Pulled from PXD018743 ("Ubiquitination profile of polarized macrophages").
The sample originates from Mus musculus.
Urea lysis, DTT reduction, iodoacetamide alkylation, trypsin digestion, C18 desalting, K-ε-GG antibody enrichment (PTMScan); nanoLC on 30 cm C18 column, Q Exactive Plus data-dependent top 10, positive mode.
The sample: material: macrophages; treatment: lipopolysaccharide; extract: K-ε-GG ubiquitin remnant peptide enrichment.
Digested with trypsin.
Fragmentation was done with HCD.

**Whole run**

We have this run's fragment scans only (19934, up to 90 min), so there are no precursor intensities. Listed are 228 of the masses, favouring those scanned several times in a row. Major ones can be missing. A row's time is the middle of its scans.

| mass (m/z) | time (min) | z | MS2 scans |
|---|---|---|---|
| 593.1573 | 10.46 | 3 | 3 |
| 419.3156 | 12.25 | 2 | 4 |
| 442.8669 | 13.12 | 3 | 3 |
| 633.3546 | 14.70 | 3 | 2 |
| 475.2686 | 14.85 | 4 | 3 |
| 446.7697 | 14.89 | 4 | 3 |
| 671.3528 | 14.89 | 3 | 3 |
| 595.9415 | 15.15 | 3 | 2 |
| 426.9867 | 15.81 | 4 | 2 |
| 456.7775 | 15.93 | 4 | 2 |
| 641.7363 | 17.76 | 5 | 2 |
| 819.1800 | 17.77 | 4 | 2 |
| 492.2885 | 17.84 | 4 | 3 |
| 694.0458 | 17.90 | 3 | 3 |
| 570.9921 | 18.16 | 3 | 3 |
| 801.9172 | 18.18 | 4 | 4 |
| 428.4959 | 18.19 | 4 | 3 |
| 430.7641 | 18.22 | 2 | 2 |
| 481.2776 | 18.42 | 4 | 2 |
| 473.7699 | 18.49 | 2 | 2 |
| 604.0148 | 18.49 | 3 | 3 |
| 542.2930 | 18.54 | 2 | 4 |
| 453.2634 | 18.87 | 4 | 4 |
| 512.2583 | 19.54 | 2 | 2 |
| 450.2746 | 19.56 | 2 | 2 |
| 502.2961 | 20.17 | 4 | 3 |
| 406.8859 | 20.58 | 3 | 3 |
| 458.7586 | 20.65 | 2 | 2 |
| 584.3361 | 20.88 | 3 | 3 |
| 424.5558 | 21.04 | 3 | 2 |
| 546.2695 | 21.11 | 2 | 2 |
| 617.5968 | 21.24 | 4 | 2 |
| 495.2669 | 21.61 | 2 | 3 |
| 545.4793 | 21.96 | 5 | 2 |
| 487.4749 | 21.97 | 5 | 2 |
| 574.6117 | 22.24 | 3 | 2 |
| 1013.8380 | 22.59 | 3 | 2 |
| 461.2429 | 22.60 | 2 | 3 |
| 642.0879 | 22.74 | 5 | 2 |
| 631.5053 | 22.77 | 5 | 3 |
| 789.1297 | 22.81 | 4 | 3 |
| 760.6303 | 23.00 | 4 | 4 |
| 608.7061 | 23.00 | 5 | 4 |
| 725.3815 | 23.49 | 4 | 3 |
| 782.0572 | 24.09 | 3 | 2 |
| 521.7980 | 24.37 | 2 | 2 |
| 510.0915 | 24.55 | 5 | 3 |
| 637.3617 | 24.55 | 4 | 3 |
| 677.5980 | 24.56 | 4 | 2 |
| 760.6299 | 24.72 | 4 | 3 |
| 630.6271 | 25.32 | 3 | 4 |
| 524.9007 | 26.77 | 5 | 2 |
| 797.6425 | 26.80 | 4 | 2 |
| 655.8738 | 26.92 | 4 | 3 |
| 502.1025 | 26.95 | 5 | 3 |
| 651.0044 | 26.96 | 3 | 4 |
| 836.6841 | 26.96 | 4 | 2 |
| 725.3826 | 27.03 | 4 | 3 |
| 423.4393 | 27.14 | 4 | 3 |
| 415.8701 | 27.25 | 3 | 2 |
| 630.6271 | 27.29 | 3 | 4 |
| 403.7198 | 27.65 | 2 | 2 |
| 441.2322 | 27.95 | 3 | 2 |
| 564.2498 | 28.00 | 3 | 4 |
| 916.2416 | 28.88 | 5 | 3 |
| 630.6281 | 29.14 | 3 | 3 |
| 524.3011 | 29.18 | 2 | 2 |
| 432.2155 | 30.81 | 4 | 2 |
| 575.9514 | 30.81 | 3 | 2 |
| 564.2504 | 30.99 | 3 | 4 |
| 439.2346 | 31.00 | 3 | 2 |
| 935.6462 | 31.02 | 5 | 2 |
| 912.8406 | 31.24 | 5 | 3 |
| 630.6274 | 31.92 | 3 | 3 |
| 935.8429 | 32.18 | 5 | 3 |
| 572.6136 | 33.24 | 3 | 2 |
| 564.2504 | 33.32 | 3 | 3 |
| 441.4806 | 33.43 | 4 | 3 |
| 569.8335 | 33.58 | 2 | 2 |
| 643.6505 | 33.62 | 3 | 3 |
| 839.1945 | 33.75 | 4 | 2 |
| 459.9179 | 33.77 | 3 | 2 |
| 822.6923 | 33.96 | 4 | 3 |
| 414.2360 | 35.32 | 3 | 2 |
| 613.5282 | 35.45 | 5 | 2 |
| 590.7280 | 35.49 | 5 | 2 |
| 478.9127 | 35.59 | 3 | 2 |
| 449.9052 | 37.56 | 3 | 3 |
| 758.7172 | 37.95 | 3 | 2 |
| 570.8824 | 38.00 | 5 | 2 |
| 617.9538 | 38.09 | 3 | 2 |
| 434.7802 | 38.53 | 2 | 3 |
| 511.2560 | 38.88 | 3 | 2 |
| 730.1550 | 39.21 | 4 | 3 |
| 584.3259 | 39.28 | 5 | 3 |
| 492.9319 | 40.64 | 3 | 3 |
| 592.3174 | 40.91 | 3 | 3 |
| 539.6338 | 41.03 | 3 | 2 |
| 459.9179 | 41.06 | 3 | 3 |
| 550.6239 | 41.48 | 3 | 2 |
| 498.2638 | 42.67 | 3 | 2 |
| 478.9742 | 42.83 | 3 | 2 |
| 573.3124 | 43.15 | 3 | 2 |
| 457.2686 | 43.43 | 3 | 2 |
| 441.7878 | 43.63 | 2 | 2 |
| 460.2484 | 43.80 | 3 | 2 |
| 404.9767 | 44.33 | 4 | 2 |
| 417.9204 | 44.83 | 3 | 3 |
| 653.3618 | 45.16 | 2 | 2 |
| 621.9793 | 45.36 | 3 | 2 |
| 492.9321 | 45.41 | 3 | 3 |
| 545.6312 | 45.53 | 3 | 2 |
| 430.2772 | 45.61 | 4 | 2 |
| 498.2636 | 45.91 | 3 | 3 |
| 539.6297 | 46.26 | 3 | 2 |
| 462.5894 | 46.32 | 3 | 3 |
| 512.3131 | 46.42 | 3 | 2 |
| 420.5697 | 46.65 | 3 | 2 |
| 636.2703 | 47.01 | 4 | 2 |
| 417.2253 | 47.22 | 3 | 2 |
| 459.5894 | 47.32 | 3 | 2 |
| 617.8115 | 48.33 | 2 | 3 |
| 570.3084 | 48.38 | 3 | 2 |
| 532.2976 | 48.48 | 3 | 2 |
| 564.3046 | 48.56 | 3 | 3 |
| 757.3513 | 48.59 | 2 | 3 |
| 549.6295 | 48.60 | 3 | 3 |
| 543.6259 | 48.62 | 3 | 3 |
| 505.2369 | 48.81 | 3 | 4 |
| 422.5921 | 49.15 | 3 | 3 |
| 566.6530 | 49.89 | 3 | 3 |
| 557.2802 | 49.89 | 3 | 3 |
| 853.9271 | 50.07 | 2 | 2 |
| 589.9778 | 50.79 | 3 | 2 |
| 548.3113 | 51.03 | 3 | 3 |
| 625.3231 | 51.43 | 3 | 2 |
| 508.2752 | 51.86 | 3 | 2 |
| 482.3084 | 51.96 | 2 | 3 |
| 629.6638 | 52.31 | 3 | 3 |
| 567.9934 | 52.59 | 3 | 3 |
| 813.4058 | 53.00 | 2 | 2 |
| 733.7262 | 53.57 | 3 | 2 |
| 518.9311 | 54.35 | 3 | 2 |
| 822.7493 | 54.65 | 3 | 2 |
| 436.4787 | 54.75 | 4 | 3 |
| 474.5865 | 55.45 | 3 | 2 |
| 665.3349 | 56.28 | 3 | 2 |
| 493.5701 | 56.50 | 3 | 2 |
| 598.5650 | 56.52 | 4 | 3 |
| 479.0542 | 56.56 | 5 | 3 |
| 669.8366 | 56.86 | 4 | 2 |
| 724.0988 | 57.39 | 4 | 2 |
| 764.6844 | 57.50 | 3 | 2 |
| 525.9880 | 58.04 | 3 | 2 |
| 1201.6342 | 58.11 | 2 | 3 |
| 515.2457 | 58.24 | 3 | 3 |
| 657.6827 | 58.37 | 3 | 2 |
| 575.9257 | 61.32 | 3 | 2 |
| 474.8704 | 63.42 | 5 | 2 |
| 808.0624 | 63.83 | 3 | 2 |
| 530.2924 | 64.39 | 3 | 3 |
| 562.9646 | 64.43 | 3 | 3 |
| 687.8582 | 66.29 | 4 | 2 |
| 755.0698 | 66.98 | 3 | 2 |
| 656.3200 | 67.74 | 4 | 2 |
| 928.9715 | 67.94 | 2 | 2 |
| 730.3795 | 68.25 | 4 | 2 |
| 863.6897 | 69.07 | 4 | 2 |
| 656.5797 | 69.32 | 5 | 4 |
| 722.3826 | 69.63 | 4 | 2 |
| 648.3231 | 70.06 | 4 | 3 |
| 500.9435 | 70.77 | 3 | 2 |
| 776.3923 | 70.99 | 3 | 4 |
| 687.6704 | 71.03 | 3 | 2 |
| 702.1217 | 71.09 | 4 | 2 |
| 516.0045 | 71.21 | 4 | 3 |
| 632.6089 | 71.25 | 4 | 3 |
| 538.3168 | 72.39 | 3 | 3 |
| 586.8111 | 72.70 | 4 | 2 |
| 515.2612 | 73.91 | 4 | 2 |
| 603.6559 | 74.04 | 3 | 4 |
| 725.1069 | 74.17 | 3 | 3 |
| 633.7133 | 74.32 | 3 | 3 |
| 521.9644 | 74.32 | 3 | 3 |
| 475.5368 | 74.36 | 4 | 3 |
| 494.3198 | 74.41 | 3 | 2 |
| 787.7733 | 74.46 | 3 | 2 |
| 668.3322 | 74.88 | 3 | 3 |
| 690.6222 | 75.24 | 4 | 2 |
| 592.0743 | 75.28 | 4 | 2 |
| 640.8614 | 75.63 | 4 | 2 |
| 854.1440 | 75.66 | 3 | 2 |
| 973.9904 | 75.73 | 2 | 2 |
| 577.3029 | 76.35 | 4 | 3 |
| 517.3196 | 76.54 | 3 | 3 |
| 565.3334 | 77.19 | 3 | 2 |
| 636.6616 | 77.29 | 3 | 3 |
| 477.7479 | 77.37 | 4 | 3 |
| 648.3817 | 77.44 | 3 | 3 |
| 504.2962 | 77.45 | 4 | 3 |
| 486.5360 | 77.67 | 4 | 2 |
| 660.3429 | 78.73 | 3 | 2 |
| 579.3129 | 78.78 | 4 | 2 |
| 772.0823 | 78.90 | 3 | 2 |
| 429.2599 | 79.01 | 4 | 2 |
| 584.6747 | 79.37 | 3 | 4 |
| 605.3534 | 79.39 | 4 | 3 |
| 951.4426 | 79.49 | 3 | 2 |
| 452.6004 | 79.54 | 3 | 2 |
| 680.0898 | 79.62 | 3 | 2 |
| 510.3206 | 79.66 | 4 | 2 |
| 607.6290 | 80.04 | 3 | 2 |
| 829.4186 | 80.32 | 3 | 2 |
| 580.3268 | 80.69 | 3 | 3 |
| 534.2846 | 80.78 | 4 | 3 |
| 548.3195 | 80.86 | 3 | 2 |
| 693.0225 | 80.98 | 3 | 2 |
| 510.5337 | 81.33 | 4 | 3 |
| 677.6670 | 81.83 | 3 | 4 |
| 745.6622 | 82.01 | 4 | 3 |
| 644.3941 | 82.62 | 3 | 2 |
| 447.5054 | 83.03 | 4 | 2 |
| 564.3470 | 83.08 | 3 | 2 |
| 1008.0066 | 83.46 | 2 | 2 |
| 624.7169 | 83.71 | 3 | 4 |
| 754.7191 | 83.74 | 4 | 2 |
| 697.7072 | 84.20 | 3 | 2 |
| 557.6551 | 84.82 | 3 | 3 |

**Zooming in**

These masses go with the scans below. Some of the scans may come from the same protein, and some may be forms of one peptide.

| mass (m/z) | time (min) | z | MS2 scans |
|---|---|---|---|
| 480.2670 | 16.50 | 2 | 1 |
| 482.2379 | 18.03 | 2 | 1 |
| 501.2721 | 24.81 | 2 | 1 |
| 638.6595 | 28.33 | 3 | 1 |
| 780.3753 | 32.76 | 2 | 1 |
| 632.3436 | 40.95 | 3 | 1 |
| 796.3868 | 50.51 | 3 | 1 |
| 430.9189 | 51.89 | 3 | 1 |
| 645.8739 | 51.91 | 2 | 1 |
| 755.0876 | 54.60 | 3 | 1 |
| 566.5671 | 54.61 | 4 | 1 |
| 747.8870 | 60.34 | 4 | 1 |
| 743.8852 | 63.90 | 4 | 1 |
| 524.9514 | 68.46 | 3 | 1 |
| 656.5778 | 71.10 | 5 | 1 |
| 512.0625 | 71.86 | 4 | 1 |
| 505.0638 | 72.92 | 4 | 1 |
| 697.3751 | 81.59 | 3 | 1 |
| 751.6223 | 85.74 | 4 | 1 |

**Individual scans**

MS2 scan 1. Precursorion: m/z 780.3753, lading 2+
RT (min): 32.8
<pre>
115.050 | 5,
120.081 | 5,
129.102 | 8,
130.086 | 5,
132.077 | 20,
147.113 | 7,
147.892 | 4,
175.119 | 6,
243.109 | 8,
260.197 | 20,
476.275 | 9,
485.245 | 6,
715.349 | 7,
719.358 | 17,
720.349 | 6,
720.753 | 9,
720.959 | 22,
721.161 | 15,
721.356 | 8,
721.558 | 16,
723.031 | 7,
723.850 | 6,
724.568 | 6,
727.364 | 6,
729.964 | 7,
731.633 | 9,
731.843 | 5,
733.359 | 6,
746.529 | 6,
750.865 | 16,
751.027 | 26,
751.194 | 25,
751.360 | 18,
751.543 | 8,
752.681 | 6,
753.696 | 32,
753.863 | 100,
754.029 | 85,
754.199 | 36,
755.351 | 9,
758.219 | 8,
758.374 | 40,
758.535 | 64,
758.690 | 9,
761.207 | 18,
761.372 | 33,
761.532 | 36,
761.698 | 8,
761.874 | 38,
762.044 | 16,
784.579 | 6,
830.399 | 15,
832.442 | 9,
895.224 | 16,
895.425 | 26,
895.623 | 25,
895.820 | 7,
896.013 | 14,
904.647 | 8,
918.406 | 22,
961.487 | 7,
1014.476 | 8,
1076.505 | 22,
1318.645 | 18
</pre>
Proposed peptides: no peptide assigned

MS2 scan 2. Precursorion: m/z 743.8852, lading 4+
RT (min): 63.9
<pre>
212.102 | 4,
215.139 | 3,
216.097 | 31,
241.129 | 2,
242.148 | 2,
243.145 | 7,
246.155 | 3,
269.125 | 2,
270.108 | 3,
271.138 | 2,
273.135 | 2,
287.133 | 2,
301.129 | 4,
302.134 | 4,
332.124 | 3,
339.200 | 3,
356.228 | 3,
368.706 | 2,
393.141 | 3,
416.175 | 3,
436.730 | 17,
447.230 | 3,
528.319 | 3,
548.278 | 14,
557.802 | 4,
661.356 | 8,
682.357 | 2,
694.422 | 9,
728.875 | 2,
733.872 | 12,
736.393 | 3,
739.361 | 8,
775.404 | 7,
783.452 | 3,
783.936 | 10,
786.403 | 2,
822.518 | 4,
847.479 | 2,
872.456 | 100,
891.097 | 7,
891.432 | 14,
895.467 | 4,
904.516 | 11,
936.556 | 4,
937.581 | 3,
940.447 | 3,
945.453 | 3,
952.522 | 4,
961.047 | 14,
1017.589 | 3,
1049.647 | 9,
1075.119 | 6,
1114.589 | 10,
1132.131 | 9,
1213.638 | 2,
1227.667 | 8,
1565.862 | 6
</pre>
Proposed peptides:
1. NTAEMYDNILNKPLQLK[+114.0429]PNITNSAR: 99%
Ions assigned: internal-PN = 212.10; internal-IT = 215.14; b2+ = 216.10; internal-LQ = 242.15; internal-NK = 243.15; y2+ = 246.16; b3-H2O+ = 269.13; b3-NH3+ = 270.11; b3+ = 287.13; internal-TAE = 302.13; internal-AEM = 332.12; internal-PLQ = 339.20; internal-LK[+114.0429] = 356.23; internal-YDN = 393.14; b4+ = 416.18; y8++ = 436.73; y4+ = 447.23; y5+ = 548.28; y9++ = 557.80; y6+ = 661.36; internal-PLQLK[+114.0429] = 694.42; y7+ = 775.40; y13++ = 783.45; y14++ = 847.48; y8+ = 872.46; y15++ = 904.52; y16-NH3++ = 952.52; y16++ = 961.05; y17++ = 1017.59; y9+ = 1114.59; y19++ = 1132.13; y20++ = 1213.64; y10+ = 1227.67; y13+ = 1565.86

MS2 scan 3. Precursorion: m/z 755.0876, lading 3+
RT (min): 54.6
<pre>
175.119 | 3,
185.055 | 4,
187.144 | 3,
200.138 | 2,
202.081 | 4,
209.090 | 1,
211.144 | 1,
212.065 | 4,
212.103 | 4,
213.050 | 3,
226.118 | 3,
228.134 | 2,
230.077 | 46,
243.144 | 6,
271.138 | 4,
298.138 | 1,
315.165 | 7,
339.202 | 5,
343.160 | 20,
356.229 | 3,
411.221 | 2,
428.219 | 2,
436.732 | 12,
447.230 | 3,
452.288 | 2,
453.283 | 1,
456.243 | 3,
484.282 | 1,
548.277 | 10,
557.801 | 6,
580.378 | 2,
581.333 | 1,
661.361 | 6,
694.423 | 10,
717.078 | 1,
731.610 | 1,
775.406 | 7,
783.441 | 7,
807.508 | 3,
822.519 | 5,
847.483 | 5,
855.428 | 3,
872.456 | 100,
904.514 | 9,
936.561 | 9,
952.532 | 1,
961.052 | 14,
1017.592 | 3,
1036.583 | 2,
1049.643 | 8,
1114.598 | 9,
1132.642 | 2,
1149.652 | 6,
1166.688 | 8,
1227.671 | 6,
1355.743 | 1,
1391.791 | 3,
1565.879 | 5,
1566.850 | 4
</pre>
Against scan 2, this peptide measures about 709.27 Da lighter. The peaks in common include scan 2's y9++, y10+, y13+, y13++, y14++, y15++, y16++ and y17++.
Proposed peptides:
1. DNILNKPLQLK[+114.0429]PNITNSAR: 99%
Ions assigned: y1+ = 175.12; internal-NI-CO = 200.14; a2+ = 202.08; internal-PL = 211.14; b2-H2O+ = 212.07; internal-PN = 212.10; b2-NH3+ = 213.05; internal-NI = 228.13; b2+ = 230.08; internal-NK = 243.14; a3+ = 315.17; internal-PLQ = 339.20; b3+ = 343.16; internal-LK[+114.0429] = 356.23; y8-NH3++ = 428.22; y8++ = 436.73; y4+ = 447.23; internal-PLQL = 452.29; internal-LK[+114.0429]P = 453.28; b4+ = 456.24; y5+ = 548.28; y9++ = 557.80; y6+ = 661.36; internal-PLQLK[+114.0429] = 694.42; y7+ = 775.41; y13++ = 783.44; y14++ = 847.48; y8-NH3+ = 855.43; y8+ = 872.46; y15++ = 904.51; y16-NH3++ = 952.53; y16++ = 961.05; y17++ = 1017.59; b9+ = 1036.58; y9+ = 1114.60; b10-NH3+ = 1132.64; b10+ = 1149.65; y10+ = 1227.67; y11+ = 1355.74; b11+ = 1391.79; y13+ = 1565.88

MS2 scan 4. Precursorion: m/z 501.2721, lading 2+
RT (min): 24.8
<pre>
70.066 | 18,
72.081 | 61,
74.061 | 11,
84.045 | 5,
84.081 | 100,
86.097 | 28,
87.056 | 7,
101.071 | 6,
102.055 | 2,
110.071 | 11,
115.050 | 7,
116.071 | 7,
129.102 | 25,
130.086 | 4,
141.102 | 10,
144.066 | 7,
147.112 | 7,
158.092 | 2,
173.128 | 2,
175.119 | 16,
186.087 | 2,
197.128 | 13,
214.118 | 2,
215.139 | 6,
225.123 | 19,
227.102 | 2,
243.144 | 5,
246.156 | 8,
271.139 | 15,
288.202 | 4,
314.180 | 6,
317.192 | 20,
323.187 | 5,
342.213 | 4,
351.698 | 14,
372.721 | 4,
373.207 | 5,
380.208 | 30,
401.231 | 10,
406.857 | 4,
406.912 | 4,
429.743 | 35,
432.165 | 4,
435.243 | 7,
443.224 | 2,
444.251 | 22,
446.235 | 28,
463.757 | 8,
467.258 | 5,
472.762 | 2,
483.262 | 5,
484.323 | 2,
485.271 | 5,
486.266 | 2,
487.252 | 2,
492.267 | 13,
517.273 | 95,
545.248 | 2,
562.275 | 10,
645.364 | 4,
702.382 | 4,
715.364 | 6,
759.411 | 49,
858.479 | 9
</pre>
Proposed peptides:
1. [+42.0106]-TVK[+114.0429]AEAAR: 99%
Ions assigned: imm(V) = 72.08; imm(T) = 74.06; imm(E-H2O) = 84.05; imm(E) = 102.06; a1+ = 116.07; b1+ = 144.07; y1-NH3+ = 158.09; y1+ = 175.12; a2+ = 215.14; b2-H2O+ = 225.12; y2+ = 246.16; internal-K[+114.0429]A = 314.18; y3+ = 317.19; internal-VK[+114.0429] = 342.21; y6++ = 380.21; y7++ = 429.74; internal-K[+114.0429]AE = 443.22; y4+ = 446.24; b3-H2O+ = 467.26; b3+ = 485.27; prec-H2O++ = 492.27; y5+ = 517.27; y6+ = 759.41; y7+ = 858.48

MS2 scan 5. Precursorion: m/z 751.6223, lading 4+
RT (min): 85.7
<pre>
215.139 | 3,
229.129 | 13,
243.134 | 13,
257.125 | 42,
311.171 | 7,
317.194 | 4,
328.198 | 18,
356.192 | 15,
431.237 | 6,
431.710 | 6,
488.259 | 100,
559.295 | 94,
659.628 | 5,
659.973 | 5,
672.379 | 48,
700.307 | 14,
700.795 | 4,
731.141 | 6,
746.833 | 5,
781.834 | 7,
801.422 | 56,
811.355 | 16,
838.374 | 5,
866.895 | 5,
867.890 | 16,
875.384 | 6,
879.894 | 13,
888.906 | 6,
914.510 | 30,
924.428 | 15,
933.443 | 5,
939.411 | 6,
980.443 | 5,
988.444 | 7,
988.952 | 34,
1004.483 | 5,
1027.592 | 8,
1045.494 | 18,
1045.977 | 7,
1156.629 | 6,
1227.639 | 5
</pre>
Proposed peptides: not identified

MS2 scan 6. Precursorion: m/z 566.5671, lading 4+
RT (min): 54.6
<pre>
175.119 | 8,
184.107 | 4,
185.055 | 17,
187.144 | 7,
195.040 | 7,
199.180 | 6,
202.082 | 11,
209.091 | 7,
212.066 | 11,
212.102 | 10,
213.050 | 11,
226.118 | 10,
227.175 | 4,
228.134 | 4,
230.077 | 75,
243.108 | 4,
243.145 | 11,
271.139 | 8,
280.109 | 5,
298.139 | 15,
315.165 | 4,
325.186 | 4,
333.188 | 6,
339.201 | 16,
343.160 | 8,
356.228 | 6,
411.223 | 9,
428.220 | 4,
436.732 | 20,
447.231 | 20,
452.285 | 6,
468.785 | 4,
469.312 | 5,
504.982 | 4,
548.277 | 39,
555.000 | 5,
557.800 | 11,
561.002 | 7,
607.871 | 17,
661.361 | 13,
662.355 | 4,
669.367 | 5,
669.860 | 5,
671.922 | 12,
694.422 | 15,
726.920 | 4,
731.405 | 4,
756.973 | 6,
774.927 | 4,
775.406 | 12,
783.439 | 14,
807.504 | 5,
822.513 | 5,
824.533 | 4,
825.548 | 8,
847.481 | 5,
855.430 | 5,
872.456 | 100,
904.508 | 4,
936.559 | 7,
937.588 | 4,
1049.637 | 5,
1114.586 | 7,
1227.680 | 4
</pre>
Same neutral mass as scan 3, in a different charge state and at about the same time. Shared peaks include that scan's y8+, y8++, y9+, y9++, y10+, y13++, y14++ and y15++.
Proposed peptides:
1. DNILNKPLQLK[+114.0429]PNITNSAR: 99%
Ions assigned: y1+ = 175.12; internal-PN-CO = 184.11; internal-IL-CO = 199.18; a2+ = 202.08; b2-H2O+ = 212.07; internal-PN = 212.10; b2-NH3+ = 213.05; internal-IL = 227.18; internal-NI = 228.13; b2+ = 230.08; internal-NK = 243.15; a3+ = 315.17; internal-PNI = 325.19; y3+ = 333.19; internal-PLQ = 339.20; b3+ = 343.16; internal-LK[+114.0429] = 356.23; y8-NH3++ = 428.22; y8++ = 436.73; y4+ = 447.23; internal-PLQL = 452.29; internal-ILNK = 469.31; y5+ = 548.28; y9++ = 557.80; y6+ = 661.36; y11-H2O++ = 669.37; y11-NH3++ = 669.86; internal-PLQLK[+114.0429] = 694.42; y13-NH3++ = 774.93; y7+ = 775.41; y13++ = 783.44; y14++ = 847.48; y8-NH3+ = 855.43; y8+ = 872.46; y15++ = 904.51; y9+ = 1114.59; y10+ = 1227.68

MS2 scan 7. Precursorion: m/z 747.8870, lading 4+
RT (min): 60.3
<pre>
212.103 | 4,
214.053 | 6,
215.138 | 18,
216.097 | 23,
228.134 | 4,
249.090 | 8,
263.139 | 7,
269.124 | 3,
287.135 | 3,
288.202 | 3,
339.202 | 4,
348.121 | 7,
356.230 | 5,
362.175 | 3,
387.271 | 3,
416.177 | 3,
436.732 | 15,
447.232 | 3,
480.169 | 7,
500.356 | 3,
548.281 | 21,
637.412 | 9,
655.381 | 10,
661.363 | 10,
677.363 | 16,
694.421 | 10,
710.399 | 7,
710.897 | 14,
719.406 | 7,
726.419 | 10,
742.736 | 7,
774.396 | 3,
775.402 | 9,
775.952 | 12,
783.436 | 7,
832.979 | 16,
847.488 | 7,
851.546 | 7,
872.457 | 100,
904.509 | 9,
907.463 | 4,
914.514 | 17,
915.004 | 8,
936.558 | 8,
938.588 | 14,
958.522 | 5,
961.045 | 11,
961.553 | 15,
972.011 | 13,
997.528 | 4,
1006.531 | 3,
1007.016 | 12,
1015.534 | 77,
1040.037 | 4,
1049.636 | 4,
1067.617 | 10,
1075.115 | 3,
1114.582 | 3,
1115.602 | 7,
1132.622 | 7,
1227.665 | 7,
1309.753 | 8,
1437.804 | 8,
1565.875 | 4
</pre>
Against scan 2, the neutral mass is about 16.01 Da heavier. Shared peaks include that scan's y8++, y9+, y10+, y13+, y13++, y14++, y15++ and y16++.
Proposed peptides:
1. NTAEM[+15.9949]YDNILNKPLQLK[+114.0429]PNITNSAR: 95%
Ions assigned: b2+ = 216.10; b3-H2O+ = 269.12; b3+ = 287.14; internal-PLQ = 339.20; internal-AEM[+15.9949] = 348.12; internal-LNK = 356.23; b4+ = 416.18; y8++ = 436.73; y4+ = 447.23; y5+ = 548.28; y6+ = 661.36; internal-PLQLK[+114.0429] = 694.42; y7+ = 775.40; y13++ = 783.44; y14++ = 847.49; y8+ = 872.46; y15++ = 904.51; y16++ = 961.05; y16++ 13C = 961.55; y9+ = 1114.58; y10+ = 1227.67; y13+ = 1565.88

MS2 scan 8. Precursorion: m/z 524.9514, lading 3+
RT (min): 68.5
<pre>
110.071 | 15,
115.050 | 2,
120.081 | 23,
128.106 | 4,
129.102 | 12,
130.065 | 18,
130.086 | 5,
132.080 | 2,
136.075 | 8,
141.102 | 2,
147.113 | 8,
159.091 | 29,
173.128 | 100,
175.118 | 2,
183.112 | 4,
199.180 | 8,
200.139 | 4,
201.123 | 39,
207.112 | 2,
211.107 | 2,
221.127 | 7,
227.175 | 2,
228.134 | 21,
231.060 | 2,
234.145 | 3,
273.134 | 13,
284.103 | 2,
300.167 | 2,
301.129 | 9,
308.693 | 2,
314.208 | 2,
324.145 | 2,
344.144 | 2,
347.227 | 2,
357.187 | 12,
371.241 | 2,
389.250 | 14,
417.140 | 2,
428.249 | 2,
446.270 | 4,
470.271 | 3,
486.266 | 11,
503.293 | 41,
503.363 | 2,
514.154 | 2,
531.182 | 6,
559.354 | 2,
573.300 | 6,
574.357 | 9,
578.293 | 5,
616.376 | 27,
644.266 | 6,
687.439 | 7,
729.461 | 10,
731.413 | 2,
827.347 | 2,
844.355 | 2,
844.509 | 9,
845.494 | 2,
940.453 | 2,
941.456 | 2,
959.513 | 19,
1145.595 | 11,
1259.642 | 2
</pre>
Proposed peptides:
1. SLINWDDLINK[+114.0429]K: 99%
Ions assigned: y1-H2O+ = 129.10; y1-NH3+ = 130.09; y1+ = 147.11; imm(W) = 159.09; a2+ = 173.13; b2-H2O+ = 183.11; internal-LI-CO = 199.18; internal-IN-CO = 200.14; b2+ = 201.12; internal-LI = 227.18; internal-IN = 228.13; internal-DD = 231.06; internal-NW-CO = 273.13; internal-NW = 301.13; y4++ = 308.69; b3+ = 314.21; internal-DDL = 344.14; internal-NK[+114.0429] = 357.19; y2-H2O+ = 371.24; y2+ = 389.25; internal-WDD = 417.14; b4+ = 428.25; internal-INK[+114.0429] = 470.27; y3-NH3+ = 486.27; y3+ = 503.29; internal-NWDD = 531.18; y8++ = 573.30; y4+ = 616.38; y5+ = 729.46; b7-NH3+ = 827.35; y7+ = 959.51; y8+ = 1145.60; y9+ = 1259.64

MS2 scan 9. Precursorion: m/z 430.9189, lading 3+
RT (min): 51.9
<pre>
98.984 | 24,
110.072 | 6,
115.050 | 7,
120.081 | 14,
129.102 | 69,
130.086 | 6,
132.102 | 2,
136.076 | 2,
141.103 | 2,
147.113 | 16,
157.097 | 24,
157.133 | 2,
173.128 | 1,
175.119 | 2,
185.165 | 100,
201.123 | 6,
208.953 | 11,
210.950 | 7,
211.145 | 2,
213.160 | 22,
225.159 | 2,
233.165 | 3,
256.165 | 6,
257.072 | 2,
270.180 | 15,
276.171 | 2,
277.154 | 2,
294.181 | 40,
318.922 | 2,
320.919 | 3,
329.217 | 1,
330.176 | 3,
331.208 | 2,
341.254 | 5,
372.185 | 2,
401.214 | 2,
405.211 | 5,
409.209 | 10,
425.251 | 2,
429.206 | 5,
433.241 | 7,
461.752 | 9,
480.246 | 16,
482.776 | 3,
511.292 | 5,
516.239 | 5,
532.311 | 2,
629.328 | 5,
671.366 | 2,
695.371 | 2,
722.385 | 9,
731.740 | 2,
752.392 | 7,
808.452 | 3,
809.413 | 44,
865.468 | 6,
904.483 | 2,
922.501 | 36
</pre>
Proposed peptides:
1. LVGVLSK[+114.0429]ADFK: 99%
Ions assigned: imm(F) = 120.08; y1-H2O+ = 129.10; y1-NH3+ = 130.09; y1+ = 147.11; internal-VG = 157.10; internal-LS-CO = 173.13; a2+ = 185.17; internal-LS = 201.12; b2+ = 213.16; internal-VGV = 256.17; b3+ = 270.18; y2-H2O+ = 276.17; y2-NH3+ = 277.15; y2+ = 294.18; internal-SK[+114.0429] = 330.18; internal-SK[+114.0429]A = 401.21; y6++ = 405.21; y3+ = 409.21; internal-K[+114.0429]AD = 429.21; y7++ = 461.75; y4+ = 480.25; y8++ = 511.29; internal-SK[+114.0429]AD = 516.24; y5+ = 722.39; y6+ = 809.41; y7-H2O+ = 904.48; y7+ = 922.50

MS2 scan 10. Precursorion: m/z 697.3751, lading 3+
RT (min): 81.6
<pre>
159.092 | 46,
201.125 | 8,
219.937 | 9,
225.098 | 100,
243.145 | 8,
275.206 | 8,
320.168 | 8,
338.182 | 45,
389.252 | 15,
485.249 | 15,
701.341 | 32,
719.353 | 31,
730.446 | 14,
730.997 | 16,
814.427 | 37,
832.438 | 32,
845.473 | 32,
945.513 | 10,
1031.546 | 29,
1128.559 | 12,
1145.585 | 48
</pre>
Proposed peptides:
1. SHIFFSLINWDDLINKK: 99%
Ions assigned: imm(W) = 159.09; internal-SL = 201.13; b2+ = 225.10; internal-NK = 243.15; y2+ = 275.21; b3-H2O+ = 320.17; b3+ = 338.18; y3+ = 389.25; b4+ = 485.25; b6-H2O+ = 701.34; b6+ = 719.35; y6+ = 730.45; b7-H2O+ = 814.43; b7+ = 832.44; y7+ = 845.47; b8+ = 945.51; y8+ = 1031.55; y9-NH3+ = 1128.56; y9+ = 1145.59

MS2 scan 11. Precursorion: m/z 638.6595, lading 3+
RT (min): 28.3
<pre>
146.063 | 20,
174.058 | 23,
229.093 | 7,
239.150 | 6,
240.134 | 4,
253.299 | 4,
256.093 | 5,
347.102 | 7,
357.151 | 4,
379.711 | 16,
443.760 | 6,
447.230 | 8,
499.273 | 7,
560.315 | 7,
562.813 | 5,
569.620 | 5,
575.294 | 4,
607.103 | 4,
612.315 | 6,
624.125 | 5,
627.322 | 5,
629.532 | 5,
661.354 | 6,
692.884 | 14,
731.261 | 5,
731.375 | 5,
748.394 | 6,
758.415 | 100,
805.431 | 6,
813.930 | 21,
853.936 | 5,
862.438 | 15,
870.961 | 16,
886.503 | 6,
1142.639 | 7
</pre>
Proposed peptides:
1. [+42.0106]-MNNQK[+114.0429]QQKPTLSGQR: 98%
Ions assigned: a1+ = 146.06; b1+ = 174.06; internal-NN = 229.09; internal-NNQ = 357.15; y7++ = 379.71; y8++ = 443.76; y4+ = 447.23; y9-NH3++ = 499.27; y5+ = 560.32; y10-H2O++ = 562.81; internal-QK[+114.0429]QQ = 627.32; y6+ = 661.35; y11++ = 692.88; y12-NH3++ = 748.39; y7+ = 758.42; y13-NH3++ = 805.43; y13++ = 813.93; y14-NH3++ = 862.44; y14++ = 870.96; y8+ = 886.50; y10+ = 1142.64

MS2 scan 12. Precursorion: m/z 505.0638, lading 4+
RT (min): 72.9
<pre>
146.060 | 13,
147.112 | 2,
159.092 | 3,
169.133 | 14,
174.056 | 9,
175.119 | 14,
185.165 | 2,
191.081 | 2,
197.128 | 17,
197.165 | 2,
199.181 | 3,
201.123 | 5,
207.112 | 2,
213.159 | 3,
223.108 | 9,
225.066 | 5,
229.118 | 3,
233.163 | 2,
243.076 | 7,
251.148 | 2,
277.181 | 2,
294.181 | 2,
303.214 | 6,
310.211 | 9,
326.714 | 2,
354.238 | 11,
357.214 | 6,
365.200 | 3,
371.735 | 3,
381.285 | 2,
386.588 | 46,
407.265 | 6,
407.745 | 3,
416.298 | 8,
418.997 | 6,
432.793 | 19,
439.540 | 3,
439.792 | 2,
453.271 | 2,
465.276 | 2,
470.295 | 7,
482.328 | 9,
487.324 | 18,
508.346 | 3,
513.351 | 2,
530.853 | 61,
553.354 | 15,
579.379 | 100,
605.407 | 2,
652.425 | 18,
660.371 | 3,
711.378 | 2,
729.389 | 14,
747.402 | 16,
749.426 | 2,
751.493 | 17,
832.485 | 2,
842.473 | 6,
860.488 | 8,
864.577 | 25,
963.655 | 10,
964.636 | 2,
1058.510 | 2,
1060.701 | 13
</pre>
Proposed peptides:
1. KLDLW[+3.9949]SLPPVLVVHLKR: 90%
Ions assigned: imm(W) = 159.09; internal-PV-CO = 169.13; y1+ = 175.12; internal-VL-CO = 185.17; internal-PV = 197.13; internal-SL = 201.12; internal-VL = 213.16; internal-LD = 229.12; internal-HL = 251.15; y4++ = 277.18; internal-PPV = 294.18; y2+ = 303.21; internal-PVL = 310.21; y5++ = 326.71; y9+++ = 354.24; b3+ = 357.21; b6-H2O++ = 365.20; y10+++ = 386.59; internal-LPPV = 407.27; y3+ = 416.30; y7++ = 432.79; b4-NH3+ = 453.27; b4+ = 470.30; y8++ = 482.33; internal-PVLVV = 508.35; y9++ = 530.85; y4+ = 553.35; y10++ = 579.38; y5+ = 652.43; b5+ = 660.37; b6-H2O+ = 729.39; b6+ = 747.40; y6+ = 751.49; b7-H2O+ = 842.47; b7+ = 860.49; y7+ = 864.58; y9+ = 1060.70

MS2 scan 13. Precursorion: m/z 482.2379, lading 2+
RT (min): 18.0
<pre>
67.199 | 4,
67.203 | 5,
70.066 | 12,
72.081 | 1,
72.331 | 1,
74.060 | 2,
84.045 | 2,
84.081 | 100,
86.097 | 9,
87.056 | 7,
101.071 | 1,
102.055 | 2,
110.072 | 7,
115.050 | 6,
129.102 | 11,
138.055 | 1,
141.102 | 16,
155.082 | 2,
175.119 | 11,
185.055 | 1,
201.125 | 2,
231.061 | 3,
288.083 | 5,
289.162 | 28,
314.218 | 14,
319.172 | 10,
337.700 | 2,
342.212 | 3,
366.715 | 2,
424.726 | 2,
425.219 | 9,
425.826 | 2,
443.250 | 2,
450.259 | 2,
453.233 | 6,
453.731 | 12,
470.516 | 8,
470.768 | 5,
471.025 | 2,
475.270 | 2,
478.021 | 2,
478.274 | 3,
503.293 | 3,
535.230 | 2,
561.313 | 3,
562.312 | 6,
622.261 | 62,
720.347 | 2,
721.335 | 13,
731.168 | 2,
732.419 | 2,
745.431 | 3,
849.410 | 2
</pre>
Proposed peptides:
1. K[+114.0429]VSMDNR: 99%
Ions assigned: imm(V) = 72.08; imm(N) = 87.06; y1+ = 175.12; y2+ = 289.16; a2+ = 314.22; b2+ = 342.21; y4+ = 535.23; y5+ = 622.26; y6+ = 721.34

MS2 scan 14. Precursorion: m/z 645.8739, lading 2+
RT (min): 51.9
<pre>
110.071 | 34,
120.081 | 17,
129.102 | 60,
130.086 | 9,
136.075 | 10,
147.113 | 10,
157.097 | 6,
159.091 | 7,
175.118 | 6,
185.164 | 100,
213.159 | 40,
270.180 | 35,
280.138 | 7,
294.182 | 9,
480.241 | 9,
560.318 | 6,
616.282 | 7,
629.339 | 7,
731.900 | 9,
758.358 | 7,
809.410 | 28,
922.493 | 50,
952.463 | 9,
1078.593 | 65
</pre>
The same neutral mass as scan 9, at another charge and at about the same time. Recurring here: scan 9's b2+, b3+, y1+, y2+, y4+, y6+ and y7+.
Proposed peptides:
1. LVGVLSK[+114.0429]ADFK: 99%
Ions assigned: imm(F) = 120.08; y1-H2O+ = 129.10; y1-NH3+ = 130.09; y1+ = 147.11; internal-VG = 157.10; a2+ = 185.16; b2+ = 213.16; b3+ = 270.18; y2+ = 294.18; y4+ = 480.24; y6+ = 809.41; y7+ = 922.49; y9+ = 1078.59

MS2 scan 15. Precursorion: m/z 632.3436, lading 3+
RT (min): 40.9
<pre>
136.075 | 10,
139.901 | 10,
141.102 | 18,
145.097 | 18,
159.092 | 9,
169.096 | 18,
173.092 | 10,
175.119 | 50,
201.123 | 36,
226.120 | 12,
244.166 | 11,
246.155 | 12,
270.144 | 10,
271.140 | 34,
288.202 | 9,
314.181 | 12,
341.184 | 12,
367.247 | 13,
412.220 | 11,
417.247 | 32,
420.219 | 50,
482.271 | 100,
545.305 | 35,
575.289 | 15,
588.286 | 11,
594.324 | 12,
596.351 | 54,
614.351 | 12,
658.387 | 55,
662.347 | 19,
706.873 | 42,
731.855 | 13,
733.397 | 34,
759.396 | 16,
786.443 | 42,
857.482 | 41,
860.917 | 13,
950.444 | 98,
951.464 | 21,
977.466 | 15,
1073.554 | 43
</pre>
Proposed peptides: no reliable match

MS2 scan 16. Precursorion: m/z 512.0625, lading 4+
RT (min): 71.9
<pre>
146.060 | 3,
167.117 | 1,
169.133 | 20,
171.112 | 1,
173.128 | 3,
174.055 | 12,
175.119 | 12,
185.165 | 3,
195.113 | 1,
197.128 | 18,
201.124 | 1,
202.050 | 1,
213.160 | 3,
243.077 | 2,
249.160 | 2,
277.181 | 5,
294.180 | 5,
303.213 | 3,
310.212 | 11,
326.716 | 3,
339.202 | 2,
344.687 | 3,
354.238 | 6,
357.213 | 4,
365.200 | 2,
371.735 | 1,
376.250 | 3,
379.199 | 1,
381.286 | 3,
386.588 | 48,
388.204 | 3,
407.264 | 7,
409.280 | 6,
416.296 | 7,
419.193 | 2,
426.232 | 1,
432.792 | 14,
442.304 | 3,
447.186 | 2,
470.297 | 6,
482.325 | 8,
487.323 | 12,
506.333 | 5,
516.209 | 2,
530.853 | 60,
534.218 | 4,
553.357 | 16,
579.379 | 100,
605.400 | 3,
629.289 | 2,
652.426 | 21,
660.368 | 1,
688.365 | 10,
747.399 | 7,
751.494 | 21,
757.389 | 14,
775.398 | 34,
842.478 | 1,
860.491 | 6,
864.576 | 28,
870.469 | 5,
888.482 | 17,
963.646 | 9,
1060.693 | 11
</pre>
Compared with scan 12, the neutral mass is about 27.99 Da heavier. Shared peaks include scan 12's y7+, y7++, y8++, y9+, y9++, y9+++, y10++ and y10+++. Moved by the same mass: that scan's b5+ to 688.37, b6+ to 775.40, b7+ to 888.48.
Proposed peptides:
1. KLDLW[+31.9898]SLPPVLVVHLKR: 90%
Ions assigned: internal-PP-CO = 167.12; internal-PV-CO = 169.13; internal-SL-CO = 173.13; y1+ = 175.12; internal-VL-CO = 185.17; internal-PP = 195.11; internal-PV = 197.13; internal-SL = 201.12; internal-VL = 213.16; y4++ = 277.18; internal-PPV = 294.18; y2+ = 303.21; internal-PVL = 310.21; y5++ = 326.72; b3-H2O+ = 339.20; b5++ = 344.69; y9+++ = 354.24; b3+ = 357.21; y6++ = 376.25; b6-H2O++ = 379.20; y10+++ = 386.59; b6++ = 388.20; internal-LPPV = 407.26; internal-PVLV = 409.28; y3+ = 416.30; internal-LW[+31.9898]S = 419.19; y7++ = 432.79; a4+ = 442.30; internal-DLW[+31.9898] = 447.19; b4+ = 470.30; y8++ = 482.33; internal-PPVLV = 506.33; y9++ = 530.85; internal-DLW[+31.9898]S = 534.22; y4+ = 553.36; y10++ = 579.38; internal-PPVLVV = 605.40; y5+ = 652.43; a5+ = 660.37; b5+ = 688.37; a6+ = 747.40; y6+ = 751.49; b6-H2O+ = 757.39; b6+ = 775.40; a7+ = 860.49; y7+ = 864.58; b7-H2O+ = 870.47; b7+ = 888.48; y8+ = 963.65; y9+ = 1060.69

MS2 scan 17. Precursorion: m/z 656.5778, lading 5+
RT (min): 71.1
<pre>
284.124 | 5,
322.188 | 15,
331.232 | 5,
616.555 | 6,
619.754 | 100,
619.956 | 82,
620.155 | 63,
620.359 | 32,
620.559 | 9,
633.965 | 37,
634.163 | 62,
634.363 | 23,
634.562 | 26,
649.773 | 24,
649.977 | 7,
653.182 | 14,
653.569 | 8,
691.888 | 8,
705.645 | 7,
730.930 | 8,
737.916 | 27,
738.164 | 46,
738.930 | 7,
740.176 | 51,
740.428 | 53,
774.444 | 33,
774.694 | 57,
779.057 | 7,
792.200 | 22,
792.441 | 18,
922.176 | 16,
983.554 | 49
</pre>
Proposed peptides: none found

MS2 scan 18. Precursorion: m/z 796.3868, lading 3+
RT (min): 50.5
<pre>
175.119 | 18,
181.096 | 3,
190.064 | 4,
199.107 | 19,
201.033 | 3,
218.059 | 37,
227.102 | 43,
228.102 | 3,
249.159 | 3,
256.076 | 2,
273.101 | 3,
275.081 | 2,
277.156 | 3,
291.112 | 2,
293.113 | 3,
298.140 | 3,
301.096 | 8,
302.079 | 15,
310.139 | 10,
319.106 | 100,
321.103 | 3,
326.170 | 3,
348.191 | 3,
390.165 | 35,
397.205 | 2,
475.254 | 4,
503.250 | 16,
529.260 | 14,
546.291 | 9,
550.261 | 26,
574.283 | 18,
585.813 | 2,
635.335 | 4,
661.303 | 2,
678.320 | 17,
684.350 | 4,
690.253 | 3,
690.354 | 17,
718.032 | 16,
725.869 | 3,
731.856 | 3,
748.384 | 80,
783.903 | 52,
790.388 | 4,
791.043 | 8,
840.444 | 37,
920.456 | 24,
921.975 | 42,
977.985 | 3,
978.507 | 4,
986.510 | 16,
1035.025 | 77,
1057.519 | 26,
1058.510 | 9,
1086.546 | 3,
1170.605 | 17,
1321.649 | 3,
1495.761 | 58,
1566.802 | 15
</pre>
Proposed peptides:
1. C[+57.0215]GTPEYLAPEVLHK[+114.0429]QPYDR: 99%
Ions assigned: y1+ = 175.12; internal-TP-H2O = 181.10; a2+ = 190.06; internal-TP = 199.11; b2+ = 218.06; internal-PE = 227.10; internal-YL-CO = 249.16; internal-YL = 277.16; a3+ = 291.11; internal-EY = 293.11; internal-APE = 298.14; b3-H2O+ = 301.10; b3+ = 319.11; internal-PEV = 326.17; internal-YLA = 348.19; internal-PEY = 390.17; internal-APEV = 397.21; internal-PEYL = 503.25; y7++ = 529.26; y4+ = 550.26; internal-PEYLA = 574.28; y9++ = 635.34; y5+ = 678.32; b6-H2O+ = 690.25; y16+++ = 690.35; y11++ = 748.38; y12++ = 783.90; prec-H2O+++ = 790.39; y13++ = 840.44; y6+ = 920.46; y14++ = 921.98; y15-NH3++ = 977.99; y16++ = 1035.03; y7+ = 1057.52; y8+ = 1170.61; y11+ = 1495.76; y12+ = 1566.80

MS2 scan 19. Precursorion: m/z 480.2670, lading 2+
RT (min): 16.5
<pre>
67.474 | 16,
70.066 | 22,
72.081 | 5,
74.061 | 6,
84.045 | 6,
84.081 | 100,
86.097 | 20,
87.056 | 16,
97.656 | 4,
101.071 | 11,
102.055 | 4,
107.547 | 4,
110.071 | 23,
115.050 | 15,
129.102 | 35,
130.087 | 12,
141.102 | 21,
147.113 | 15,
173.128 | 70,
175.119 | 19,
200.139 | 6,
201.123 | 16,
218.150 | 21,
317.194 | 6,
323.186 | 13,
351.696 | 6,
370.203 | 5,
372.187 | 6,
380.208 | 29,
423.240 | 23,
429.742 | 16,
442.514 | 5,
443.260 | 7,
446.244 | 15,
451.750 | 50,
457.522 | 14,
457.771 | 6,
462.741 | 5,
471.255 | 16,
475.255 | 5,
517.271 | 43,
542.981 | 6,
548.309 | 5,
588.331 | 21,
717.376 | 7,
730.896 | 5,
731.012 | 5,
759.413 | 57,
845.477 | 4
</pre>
Against scan 4, the neutral mass is about 42.01 Da lighter. Shared peaks include scan 4's y1+, y3+, y5+, y6+, y6++ and y7++. Shifted by that mass: that scan's b3+ to 443.26.
Proposed peptides:
1. TVK[+114.0429]AEAAR: 99%
Ions assigned: imm(V) = 72.08; a1+ = 74.06; imm(E-H2O) = 84.05; imm(E) = 102.06; a2+ = 173.13; y1+ = 175.12; b2+ = 201.12; y3+ = 317.19; y6++ = 380.21; y7++ = 429.74; b3+ = 443.26; prec-H2O++ = 471.26; y5+ = 517.27; y6+ = 759.41

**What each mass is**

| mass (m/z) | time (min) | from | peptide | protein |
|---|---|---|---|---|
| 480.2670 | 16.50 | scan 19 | TVK[+114.0429]AEAAR | Sgk1 |
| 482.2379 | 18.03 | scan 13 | K[+114.0429]VSMDNR | Bzw1 |
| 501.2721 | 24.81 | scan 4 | [+42.0106]-TVK[+114.0429]AEAAR | Sgk1 |
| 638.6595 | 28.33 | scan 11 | [+42.0106]-MNNQK[+114.0429]QQKPTLSGQR | Bzw1 |
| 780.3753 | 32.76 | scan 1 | unknown | - |
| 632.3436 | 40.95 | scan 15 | unknown | - |
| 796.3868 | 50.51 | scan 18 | C[+57.0215]GTPEYLAPEVLHK[+114.0429]QPYDR | Sgk1 |
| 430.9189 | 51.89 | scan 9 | LVGVLSK[+114.0429]ADFK | Kpna2 |
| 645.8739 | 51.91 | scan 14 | LVGVLSK[+114.0429]ADFK | Kpna2 |
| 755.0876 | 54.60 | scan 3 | DNILNKPLQLK[+114.0429]PNITNSAR | Sgk1 |
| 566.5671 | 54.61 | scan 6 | DNILNKPLQLK[+114.0429]PNITNSAR | Sgk1 |
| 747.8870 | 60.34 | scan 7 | NTAEM[+15.9949]YDNILNKPLQLK[+114.0429]PNITNSAR | Sgk1 |
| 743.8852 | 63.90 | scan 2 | NTAEMYDNILNKPLQLK[+114.0429]PNITNSAR | Sgk1 |
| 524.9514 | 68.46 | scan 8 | SLINWDDLINK[+114.0429]K | Sgk1 |
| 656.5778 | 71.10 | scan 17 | unknown | - |
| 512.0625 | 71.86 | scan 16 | KLDLW[+31.9898]SLPPVLVVHLKR | Usp15 |
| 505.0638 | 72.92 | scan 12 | KLDLW[+3.9949]SLPPVLVVHLKR | Usp15 |
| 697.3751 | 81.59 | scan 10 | SHIFFSLINWDDLINKK | Sgk1 |
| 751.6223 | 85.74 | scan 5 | unknown | - |

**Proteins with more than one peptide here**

- Scans 2, 3, 4, 6, 7, 8, 10, 18 and 19: 6 peptides of Serine/threonine-protein kinase Sgk1 (Sgk1, Q9WVC6). These scans cover residues 2-9, 258-276, 301-325 and 351-367 of its 431 residues.
- Scans 11 and 13: 2 peptides of eIF5-mimic protein 2 (Bzw1, Q9CQC6). These scans cover residues 1-15 and 208-214 of its 419 residues.